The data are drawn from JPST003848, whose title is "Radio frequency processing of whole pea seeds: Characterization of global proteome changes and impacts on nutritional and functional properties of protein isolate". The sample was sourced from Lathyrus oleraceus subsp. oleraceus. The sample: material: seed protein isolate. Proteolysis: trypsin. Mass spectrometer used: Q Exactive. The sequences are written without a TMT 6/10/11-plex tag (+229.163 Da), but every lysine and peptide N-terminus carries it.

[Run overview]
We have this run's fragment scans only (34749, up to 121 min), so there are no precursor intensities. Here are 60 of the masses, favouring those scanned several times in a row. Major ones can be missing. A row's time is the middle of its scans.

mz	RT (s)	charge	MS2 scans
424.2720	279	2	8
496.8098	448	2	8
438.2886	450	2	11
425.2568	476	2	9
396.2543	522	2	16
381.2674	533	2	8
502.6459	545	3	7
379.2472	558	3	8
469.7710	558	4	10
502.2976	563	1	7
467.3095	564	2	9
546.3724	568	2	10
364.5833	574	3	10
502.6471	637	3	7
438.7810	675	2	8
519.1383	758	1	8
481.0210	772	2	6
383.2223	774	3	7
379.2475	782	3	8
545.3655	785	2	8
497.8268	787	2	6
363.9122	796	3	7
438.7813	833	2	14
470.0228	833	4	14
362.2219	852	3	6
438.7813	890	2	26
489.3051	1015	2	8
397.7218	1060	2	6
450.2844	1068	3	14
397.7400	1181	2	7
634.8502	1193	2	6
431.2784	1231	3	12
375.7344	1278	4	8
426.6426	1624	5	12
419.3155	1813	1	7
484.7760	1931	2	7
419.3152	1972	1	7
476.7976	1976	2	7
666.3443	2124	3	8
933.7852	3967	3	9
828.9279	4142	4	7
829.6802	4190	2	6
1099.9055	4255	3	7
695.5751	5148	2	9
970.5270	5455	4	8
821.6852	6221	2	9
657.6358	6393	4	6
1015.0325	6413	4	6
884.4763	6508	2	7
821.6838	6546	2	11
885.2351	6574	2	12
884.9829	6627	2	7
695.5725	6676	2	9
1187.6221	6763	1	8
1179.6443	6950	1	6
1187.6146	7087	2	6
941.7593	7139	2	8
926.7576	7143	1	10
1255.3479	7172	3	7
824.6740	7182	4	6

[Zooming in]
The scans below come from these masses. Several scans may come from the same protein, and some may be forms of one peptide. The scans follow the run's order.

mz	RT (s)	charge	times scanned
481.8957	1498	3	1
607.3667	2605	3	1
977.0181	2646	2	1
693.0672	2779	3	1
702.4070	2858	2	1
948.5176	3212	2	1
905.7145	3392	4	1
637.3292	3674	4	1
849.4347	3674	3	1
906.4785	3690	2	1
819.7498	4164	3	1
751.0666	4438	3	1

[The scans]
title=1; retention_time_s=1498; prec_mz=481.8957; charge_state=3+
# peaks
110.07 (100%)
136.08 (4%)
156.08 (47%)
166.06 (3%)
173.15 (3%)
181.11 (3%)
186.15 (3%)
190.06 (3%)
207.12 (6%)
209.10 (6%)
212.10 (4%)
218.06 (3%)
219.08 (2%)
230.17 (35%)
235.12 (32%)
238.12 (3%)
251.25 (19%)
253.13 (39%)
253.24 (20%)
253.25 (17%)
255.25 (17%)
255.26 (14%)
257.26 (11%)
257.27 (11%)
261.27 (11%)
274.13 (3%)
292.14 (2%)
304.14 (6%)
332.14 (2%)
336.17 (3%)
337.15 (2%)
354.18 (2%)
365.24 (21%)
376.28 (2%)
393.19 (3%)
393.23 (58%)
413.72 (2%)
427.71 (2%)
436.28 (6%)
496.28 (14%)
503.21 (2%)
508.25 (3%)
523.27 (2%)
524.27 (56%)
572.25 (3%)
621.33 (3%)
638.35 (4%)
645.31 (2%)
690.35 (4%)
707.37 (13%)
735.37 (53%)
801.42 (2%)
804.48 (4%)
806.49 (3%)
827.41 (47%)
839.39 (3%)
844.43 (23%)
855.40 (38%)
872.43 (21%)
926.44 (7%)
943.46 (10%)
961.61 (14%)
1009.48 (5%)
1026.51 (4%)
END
Assignments:
y1	156.08
y2	253.13
y3	354.18
y5	572.25
b1	393.23
b2	524.27
b3	621.33
b4	735.37
b5	872.43
b6	943.46
y2-H2O	235.12
y3-H2O	336.17
y5-CH4SO	508.25
y6-CH4SO	645.31
b5-NH3	855.40
b5-H2O²⁺	427.71
b6-NH3	926.44
b7-CH4SO	1026.51
a1	365.24
a2	496.28
a4	707.37
a5	844.43
int. HA-CO	181.11
int. HA	209.10
int. PN	212.10
int. AM(ox)	219.08
H immonium	110.07
Y immonium	136.08
whole tag	230.17
Best hit: YMPNHAM(ox)TPH (confidence 99%)
Source protein: Formate dehydrogenase, mitochondrial (KIW84_011478, A0A9D5BF11)

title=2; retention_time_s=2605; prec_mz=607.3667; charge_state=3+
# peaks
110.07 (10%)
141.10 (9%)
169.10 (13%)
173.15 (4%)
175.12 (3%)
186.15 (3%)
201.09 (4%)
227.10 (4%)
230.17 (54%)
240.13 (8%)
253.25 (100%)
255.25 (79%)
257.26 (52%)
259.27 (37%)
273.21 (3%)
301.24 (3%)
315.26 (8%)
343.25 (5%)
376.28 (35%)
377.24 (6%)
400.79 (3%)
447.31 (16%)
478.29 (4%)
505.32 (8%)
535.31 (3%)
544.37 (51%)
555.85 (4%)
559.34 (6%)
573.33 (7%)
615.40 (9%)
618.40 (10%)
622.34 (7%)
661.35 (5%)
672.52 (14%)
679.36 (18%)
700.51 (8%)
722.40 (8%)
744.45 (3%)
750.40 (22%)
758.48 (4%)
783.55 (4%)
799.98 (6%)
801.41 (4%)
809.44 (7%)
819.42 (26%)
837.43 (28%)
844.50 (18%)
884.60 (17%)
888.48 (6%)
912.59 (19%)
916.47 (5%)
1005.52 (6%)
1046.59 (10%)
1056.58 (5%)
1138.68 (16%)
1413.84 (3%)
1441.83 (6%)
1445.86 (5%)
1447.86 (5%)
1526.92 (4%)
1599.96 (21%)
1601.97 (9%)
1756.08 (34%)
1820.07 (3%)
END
Assignments:
y1	376.28
y2	505.32
y3	618.40
y5	844.50
b1	343.25
b2	700.51
y7-CH4SO	1056.58
y8-CH4SO	1413.84
b3-CH4SO	783.55
b4-CH4SO	912.59
b6-CH4SO	1138.68
a1	315.26
a2	672.52
p	1820.07
whole tag	230.17
Best hit: LKM(ox)EPELEK (confidence 90%)
Source protein: Formate dehydrogenase, mitochondrial (KIW84_011478, A0A9D5BF11)

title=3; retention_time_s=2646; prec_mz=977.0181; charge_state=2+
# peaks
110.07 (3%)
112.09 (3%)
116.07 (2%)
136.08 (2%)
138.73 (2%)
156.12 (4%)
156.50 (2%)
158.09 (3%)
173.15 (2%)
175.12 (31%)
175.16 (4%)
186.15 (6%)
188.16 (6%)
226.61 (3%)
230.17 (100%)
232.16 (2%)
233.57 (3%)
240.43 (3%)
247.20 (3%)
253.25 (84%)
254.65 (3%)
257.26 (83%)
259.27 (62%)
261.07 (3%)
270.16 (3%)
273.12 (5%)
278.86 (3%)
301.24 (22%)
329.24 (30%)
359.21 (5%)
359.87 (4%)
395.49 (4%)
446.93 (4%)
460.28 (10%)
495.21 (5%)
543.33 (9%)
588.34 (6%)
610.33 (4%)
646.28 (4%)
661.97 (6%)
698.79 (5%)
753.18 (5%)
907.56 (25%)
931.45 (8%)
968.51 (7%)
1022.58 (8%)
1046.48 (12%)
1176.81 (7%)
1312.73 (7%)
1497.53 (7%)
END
Assignments:
y1	175.12
y5	907.56
y6	1022.58
b1	329.24
b2	460.28
b3	588.34
b6	931.45
b7	1046.48
y1-NH3	158.09
y2-NH3	273.12
a1	301.24
R-NH3 immonium	112.09
whole tag	230.17
Best hit: VMQNNDDKFLDR (confidence 99%)
Source protein: Cupin type-1 domain-containing protein (KIW84_076090, A0A9D4VX01)

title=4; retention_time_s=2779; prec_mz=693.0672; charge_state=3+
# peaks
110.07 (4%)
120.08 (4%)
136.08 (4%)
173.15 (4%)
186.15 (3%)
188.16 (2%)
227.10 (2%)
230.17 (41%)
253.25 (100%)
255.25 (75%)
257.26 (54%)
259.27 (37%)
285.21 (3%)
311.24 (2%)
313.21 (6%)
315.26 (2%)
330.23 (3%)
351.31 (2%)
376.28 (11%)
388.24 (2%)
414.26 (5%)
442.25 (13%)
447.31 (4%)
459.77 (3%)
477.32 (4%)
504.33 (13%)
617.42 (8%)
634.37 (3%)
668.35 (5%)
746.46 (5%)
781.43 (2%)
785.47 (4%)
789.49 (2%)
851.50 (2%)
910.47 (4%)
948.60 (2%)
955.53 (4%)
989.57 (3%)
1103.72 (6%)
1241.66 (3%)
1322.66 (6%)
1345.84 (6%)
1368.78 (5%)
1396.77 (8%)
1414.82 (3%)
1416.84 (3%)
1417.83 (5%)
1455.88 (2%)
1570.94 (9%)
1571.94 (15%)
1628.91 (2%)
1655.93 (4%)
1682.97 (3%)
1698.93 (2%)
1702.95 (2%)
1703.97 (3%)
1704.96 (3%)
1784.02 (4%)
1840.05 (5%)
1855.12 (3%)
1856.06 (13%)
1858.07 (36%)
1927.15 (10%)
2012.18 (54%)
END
Assignments:
y1	376.28
y2	447.31
y3	504.33
y4	617.42
y5	746.46
y6	1103.72
y8	1345.84
y10	1571.94
y11-H2O	1682.97
b2-CH4SO	442.25
b4-CH4SO	668.35
b5-CH4SO	781.43
b6-CH4SO	910.47
b8-CH4SO	1396.77
whole tag	230.17
Best hit: M(ox)EPELEKEIGAK (confidence 90%)
Source protein: Formate dehydrogenase, mitochondrial (KIW84_011478, A0A9D5BF11)
Another precursor seems to contribute: SKDEAMSDYITK, charge 3, m/z 692.38; its peaks: y2 477.32, b3 789.49, y6 955.53, b5 989.57, b8 1322.66

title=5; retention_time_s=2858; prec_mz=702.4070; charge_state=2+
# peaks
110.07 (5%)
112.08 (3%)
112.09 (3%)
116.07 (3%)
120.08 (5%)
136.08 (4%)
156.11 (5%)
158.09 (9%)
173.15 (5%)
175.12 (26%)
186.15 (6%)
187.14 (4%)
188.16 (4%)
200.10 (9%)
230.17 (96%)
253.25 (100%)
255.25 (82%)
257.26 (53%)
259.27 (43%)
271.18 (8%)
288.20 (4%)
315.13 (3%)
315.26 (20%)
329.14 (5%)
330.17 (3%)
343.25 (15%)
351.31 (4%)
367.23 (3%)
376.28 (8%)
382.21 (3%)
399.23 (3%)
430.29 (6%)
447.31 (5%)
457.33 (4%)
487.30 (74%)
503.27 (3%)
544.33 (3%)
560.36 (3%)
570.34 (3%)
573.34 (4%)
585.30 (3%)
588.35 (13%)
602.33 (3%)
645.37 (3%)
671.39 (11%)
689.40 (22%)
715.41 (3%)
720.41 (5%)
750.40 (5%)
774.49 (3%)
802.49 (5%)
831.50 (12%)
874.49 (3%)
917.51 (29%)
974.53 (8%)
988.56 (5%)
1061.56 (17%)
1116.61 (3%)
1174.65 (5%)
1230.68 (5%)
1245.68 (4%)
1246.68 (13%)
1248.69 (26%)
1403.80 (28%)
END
Assignments:
y1	175.12
y2	288.20
y5	602.33
y6	715.41
y9	974.53
y10	1061.56
b1	343.25
b2	430.29
b4	588.35
b5	689.40
b6	802.49
b7	917.51
b8	988.56
b9	1116.61
y1-NH3	158.09
y2-NH3	271.18
y3-NH3	399.23
y5-NH3	585.30
b4-H2O	570.34
b5-H2O	671.39
a1	315.26
a4	560.36
a6	774.49
p	1403.80
int. DAQ	315.13
int. TID	330.17
R-NH3 immonium	112.09
whole tag	230.17
Best hit: ISGTTIDAQLR (confidence 99%)
Source protein: Formate dehydrogenase, mitochondrial (KIW84_011478, A0A9D5BF11)

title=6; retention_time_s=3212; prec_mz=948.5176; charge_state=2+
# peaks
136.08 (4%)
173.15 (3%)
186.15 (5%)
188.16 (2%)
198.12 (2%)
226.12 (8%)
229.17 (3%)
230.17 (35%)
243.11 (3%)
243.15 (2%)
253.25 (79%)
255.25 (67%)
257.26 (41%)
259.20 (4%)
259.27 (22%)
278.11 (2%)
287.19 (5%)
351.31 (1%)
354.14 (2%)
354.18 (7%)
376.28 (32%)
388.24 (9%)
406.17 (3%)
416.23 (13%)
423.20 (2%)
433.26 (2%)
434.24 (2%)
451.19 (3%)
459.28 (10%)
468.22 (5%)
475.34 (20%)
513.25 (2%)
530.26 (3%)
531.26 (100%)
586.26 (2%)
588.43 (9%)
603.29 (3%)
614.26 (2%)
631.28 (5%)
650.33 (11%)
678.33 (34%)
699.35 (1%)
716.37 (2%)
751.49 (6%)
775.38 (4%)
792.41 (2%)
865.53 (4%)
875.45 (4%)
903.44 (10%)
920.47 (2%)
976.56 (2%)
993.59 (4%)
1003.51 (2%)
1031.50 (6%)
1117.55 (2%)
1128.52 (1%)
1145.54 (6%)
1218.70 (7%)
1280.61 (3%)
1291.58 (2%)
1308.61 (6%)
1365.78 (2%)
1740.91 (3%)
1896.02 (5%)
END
Assignments:
y1	376.28
y2	475.34
y3	588.43
y4	751.49
y5	865.53
y6	993.59
y8	1218.70
y9	1365.78
b1	287.19
b2	416.23
b3	531.26
b4	678.33
b5	775.38
b6	903.44
b7	1031.50
b8	1145.54
b9	1308.61
y6-NH3	976.56
b3-H2O	513.25
b8-NH3	1128.52
b9-NH3	1291.58
a1	259.20
a2	388.24
a4	650.33
a6	875.45
a7	1003.51
a8	1117.55
a9	1280.61
p	1896.02
int. PQ-CO	198.12
int. PQ	226.12
int. QN	243.11
int. NY	278.11
int. PQQ	354.18
int. QNY	406.17
int. PQQN	468.22
int. PQQNY	631.28
Y immonium	136.08
whole tag	230.17
Best hit: GEDFPQQNYIVK (confidence 99%)
Source protein: Formate dehydrogenase, mitochondrial (KIW84_011478, A0A9D5BF11)

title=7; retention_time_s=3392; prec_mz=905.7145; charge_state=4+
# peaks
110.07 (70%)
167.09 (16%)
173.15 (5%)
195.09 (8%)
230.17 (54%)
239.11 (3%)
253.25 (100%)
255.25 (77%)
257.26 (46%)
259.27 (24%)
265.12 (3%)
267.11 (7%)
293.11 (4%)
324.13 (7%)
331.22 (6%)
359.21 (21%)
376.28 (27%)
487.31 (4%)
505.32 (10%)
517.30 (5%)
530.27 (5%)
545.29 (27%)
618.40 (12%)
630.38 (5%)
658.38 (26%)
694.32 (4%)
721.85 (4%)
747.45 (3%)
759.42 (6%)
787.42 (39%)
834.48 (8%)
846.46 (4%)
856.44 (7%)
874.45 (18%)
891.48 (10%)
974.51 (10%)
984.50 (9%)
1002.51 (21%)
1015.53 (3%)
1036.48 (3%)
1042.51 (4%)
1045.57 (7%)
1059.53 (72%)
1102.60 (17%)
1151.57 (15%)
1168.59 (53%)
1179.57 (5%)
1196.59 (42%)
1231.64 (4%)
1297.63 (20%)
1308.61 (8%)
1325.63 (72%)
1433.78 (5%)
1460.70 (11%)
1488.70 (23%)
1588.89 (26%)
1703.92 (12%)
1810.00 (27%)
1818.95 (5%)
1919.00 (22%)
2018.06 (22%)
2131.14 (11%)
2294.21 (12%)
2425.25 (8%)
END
Assignments:
y1	376.28
y2	505.32
y3	618.40
y4	747.45
y5	834.48
y7	1045.57
y8	1102.60
y9	1231.64
y10	1588.89
y11	1703.92
y12	1818.95
b1	359.21
b2	545.29
b3	658.38
b4	787.42
b5	874.45
b6	1002.51
b7	1059.53
b8	1196.59
b9	1325.63
b10	1488.70
y2-H2O	487.31
b5-H2O	856.44
b6-H2O	984.50
b7-NH3	1042.51
b8-NH3	1179.57
b9-NH3	1308.61
a1	331.22
a2	517.30
a3	630.38
a4	759.42
a5	846.46
a6	974.51
a8	1168.59
a9	1297.63
a10	1460.70
int. GH-CO	167.09
int. GH	195.09
int. HE-CO	239.11
int. EY-CO	265.12
int. HE	267.11
int. EY	293.11
int. GHE	324.13
H immonium	110.07
whole tag	230.17
Best hit: EWLESQGHEYIVTDDKEGPNSELEK (confidence 99%)
Source protein: Formate dehydrogenase, mitochondrial (KIW84_011478, A0A9D5BF11)

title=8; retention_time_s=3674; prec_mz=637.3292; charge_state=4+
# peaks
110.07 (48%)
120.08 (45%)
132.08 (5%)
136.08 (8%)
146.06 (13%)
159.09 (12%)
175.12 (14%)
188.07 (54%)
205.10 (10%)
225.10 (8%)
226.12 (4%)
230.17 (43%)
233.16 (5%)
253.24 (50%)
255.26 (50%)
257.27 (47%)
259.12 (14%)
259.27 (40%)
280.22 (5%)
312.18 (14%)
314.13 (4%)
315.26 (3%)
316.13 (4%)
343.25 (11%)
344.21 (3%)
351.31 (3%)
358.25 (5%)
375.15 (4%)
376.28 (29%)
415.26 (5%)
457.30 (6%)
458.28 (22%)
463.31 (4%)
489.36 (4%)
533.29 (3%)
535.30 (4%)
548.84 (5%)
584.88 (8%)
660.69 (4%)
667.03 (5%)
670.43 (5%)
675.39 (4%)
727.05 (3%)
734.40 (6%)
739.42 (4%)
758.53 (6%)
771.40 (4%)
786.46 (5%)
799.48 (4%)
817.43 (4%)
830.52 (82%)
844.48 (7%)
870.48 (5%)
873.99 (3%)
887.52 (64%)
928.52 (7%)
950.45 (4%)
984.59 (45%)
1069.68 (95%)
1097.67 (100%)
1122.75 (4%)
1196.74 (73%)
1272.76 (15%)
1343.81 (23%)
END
Assignments:
y1	205.10
b2²⁺	358.25
b3	830.52
b5	984.59
b6	1097.67
b7	1196.74
b8	1343.81
b10²⁺	786.46
y2-NH3	316.13
a6	1069.68
int. SH	225.10
H immonium	110.07
F immonium	120.08
W immonium	159.09
whole tag	230.17
Best hit: KQDGPIVFIDDSHSESQW (confidence 98%)
Source protein: Cupin type-1 domain-containing protein (KIW84_076090, A0A9D4VX01)

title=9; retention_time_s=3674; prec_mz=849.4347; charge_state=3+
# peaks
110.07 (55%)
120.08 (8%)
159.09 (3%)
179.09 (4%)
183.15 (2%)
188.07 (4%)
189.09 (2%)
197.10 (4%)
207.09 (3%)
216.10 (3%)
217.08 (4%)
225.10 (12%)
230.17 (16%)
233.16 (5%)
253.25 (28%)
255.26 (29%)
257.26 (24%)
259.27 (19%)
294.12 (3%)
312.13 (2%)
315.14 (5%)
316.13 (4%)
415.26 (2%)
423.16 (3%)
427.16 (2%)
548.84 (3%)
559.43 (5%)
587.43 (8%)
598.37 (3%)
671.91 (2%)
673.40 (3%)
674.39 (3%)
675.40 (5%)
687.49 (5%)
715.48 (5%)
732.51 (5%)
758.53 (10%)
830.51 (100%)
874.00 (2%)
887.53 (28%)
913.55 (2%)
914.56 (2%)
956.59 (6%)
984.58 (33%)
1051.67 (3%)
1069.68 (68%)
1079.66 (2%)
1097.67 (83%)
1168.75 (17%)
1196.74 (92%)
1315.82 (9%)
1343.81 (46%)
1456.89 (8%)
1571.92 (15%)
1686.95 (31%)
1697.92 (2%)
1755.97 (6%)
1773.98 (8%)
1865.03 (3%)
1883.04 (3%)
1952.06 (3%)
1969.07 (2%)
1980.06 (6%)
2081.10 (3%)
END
The same neutral mass as scan 8, at another charge and at about the same time. Shared peaks include scan 8's b3, b5, b6, b7 and b8.
Assignments:
b1	587.43
b2	715.48
b3	830.51
b4	887.53
b5	984.58
b6	1097.67
b7	1196.74
b8	1343.81
b9	1456.89
b10	1571.92
b11	1686.95
b12	1773.98
y2-H2O	315.14
y2-NH3	316.13
b6-H2O	1079.66
b12-H2O	1755.97
b14-H2O	1980.06
a1	559.43
a2	687.49
a5	956.59
a6	1069.68
a7	1168.75
a8	1315.82
int. SE-CO	189.09
int. SH-CO	197.10
int. SH-H2O	207.09
int. SQ	216.10
int. SE	217.08
int. SH	225.10
int. SHS-H2O	294.12
int. SHS	312.13
int. DSHS	427.16
H immonium	110.07
F immonium	120.08
W immonium	159.09
whole tag	230.17
Best hit: KQDGPIVFIDDSHSESQW (confidence 99%)
Source protein: Cupin type-1 domain-containing protein (KIW84_076090, A0A9D4VX01)

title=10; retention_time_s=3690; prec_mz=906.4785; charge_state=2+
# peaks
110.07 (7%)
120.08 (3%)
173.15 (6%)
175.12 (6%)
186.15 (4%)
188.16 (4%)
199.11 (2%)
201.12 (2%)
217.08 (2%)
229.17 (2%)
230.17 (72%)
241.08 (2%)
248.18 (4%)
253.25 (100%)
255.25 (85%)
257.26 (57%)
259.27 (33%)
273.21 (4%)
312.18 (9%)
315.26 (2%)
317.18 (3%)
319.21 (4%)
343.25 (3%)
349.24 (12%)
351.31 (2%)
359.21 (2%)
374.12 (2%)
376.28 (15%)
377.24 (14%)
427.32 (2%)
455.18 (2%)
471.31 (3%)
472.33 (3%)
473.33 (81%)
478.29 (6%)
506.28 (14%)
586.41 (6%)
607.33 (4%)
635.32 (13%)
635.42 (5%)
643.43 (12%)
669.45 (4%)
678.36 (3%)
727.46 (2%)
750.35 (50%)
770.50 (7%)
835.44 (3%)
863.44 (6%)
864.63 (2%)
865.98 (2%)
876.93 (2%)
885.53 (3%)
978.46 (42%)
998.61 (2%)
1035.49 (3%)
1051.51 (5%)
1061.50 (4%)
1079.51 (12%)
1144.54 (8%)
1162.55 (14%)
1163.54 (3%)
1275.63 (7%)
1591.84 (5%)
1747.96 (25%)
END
Assignments:
y1	376.28
y2	473.33
y3	586.41
b1	377.24
b2	506.28
b3	635.32
b4	750.35
b5	863.44
b6	978.46
b7	1079.51
y4-CH4SO	669.45
y5-CH4SO	770.50
y6-CH4SO	885.53
y7-CH4SO	998.61
b7-H2O	1061.50
b8-CH4SO	1162.55
b9-CH4SO	1275.63
a1	349.24
a2	478.29
a3	607.33
a5	835.44
a7	1051.51
int. EED	374.12
F immonium	120.08
whole tag	230.17
Best hit: FEEDLDTM(ox)LPK (confidence 99%)
Source protein: Formate dehydrogenase, mitochondrial (KIW84_011478, A0A9D5BF11)

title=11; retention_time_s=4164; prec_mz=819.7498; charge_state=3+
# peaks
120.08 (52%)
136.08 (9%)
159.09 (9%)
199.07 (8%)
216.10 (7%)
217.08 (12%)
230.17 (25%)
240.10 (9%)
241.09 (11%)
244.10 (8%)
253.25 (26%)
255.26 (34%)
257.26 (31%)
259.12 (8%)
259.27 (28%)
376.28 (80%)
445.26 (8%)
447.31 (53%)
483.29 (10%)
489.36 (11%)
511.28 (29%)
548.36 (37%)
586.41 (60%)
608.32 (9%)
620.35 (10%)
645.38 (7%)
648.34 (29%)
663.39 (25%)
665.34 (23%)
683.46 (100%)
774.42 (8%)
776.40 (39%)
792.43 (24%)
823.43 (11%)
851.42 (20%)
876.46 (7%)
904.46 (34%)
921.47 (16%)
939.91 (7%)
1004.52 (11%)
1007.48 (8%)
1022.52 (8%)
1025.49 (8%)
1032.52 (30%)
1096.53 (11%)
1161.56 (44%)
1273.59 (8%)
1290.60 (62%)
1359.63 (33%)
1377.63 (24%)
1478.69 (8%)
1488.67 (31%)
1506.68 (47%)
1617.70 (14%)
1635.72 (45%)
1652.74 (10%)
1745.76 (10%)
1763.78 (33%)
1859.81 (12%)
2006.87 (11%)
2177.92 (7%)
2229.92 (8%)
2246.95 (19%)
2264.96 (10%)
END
Assignments:
y1	376.28
y2	489.36
y3	586.41
y4	683.46
b2	445.26
b3	608.32
b4	665.34
b5	851.42
b7	1025.49
b8	1096.53
b7-H2O	1007.48
a5	823.43
Y immonium	136.08
W immonium	159.09
whole tag	230.17
Best hit: NTYGWSSALDGDDYPPLK (confidence 99%)
Source protein: Cupin type-1 domain-containing protein (KIW84_076090, A0A9D4VX01)
Another precursor seems to contribute: SGHHQQQEESEEQNEGNSVLSGFSSEFLAQTFNTEEDTAK, charge 6, m/z 819.88; its peaks: y2 447.31, b3 511.28, y3 548.36, b4 648.34, y4 663.39, b5 776.40, y5 792.43, b6 904.46, y6 921.47, y7 1022.52, b7 1032.52, b8 1161.56, b9 1290.60, b10 1377.63, b11 1506.68, b12 1635.72, b13 1763.78, b15 2006.87, b17 2177.92, b18 2264.96

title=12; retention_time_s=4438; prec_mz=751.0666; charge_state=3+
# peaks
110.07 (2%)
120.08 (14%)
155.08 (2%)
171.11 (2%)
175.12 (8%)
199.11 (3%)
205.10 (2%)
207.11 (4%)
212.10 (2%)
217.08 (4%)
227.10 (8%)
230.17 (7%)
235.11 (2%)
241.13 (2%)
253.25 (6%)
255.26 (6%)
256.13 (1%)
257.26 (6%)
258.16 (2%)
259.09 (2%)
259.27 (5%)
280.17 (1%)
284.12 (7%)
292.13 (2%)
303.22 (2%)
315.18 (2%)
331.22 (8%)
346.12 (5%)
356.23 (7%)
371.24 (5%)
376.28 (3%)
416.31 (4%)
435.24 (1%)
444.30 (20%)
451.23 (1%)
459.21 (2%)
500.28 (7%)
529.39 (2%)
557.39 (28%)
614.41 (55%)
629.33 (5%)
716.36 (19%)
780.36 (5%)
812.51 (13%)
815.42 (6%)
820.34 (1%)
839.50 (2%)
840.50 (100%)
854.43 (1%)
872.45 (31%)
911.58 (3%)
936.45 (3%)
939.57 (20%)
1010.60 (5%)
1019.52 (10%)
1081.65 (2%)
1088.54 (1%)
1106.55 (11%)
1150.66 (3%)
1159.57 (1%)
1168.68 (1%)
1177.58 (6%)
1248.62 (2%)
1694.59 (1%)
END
Assignments:
y1	175.12
y3	435.24
y6	780.36
y8	936.45
b1	331.22
b2	444.30
b3	557.39
b4	614.41
b6	840.50
b7	939.57
b8	1010.60
b9	1081.65
b10	1168.68
y2-CH4SO	258.16
y3-CH4SO	371.24
y4-CH4SO	500.28
y5-CH4SO	629.33
y6-CH4SO	716.36
y7-CH4SO	815.42
y8-CH4SO	872.45
y9-CH4SO	1019.52
y10-CH4SO	1106.55
y11-CH4SO	1177.58
y12-CH4SO	1248.62
b10-H2O	1150.66
a1	303.22
a2	416.31
a3	529.39
a6	812.51
a7	911.58
int. GP	155.08
int. LG	171.11
int. PE-CO	199.11
int. FG	205.10
int. SF-CO	207.11
int. SE	217.08
int. PE	227.10
int. SF	235.11
int. EE	259.09
int. GPE	284.12
int. SFG	292.13
int. SEE	346.12
int. SEEI	459.21
F immonium	120.08
whole tag	230.17
Best hit: TILGPEVAASFGVSEEIM(ox)R (confidence 99%)
Source protein: Cupin type-1 domain-containing protein (KIW84_076090, A0A9D4VX01)

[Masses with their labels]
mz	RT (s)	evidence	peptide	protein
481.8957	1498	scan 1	YMPNHAM(ox)TPH	Formate dehydrogenase, mitochondrial (A0A9D5BF11)
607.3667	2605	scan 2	LKM(ox)EPELEK	Formate dehydrogenase, mitochondrial (A0A9D5BF11)
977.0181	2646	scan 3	VMQNNDDKFLDR	Cupin type-1 domain-containing protein (A0A9D4VX01)
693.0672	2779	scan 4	M(ox)EPELEKEIGAK	Formate dehydrogenase, mitochondrial (A0A9D5BF11)
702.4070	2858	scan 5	ISGTTIDAQLR	Formate dehydrogenase, mitochondrial (A0A9D5BF11)
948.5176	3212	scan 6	GEDFPQQNYIVK	Formate dehydrogenase, mitochondrial (A0A9D5BF11)
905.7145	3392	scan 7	EWLESQGHEYIVTDDKEGPNSELEK	Formate dehydrogenase, mitochondrial (A0A9D5BF11)
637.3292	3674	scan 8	KQDGPIVFIDDSHSESQW	Cupin type-1 domain-containing protein (A0A9D4VX01)
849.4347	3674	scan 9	KQDGPIVFIDDSHSESQW	Cupin type-1 domain-containing protein (A0A9D4VX01)
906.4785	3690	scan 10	FEEDLDTM(ox)LPK	Formate dehydrogenase, mitochondrial (A0A9D5BF11)
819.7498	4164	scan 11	NTYGWSSALDGDDYPPLK	Cupin type-1 domain-containing protein (A0A9D4VX01)
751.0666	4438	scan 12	TILGPEVAASFGVSEEIM(ox)R	Cupin type-1 domain-containing protein (A0A9D4VX01)

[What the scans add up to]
- Scans 1, 2, 4, 5, 6, 7 and 10: 7 peptides of Formate dehydrogenase, mitochondrial (KIW84_011478, A0A9D5BF11). These scans cover residues 59-83, 221-245, 321-341 and 356-367 of its 376 residues.
- Scans 3, 8, 9, 11 and 12: 4 peptides of Cupin type-1 domain-containing protein (KIW84_076090, A0A9D4VX01). These scans cover residues 28-39, 172-189, 263-280 and 383-401 of its 454 residues.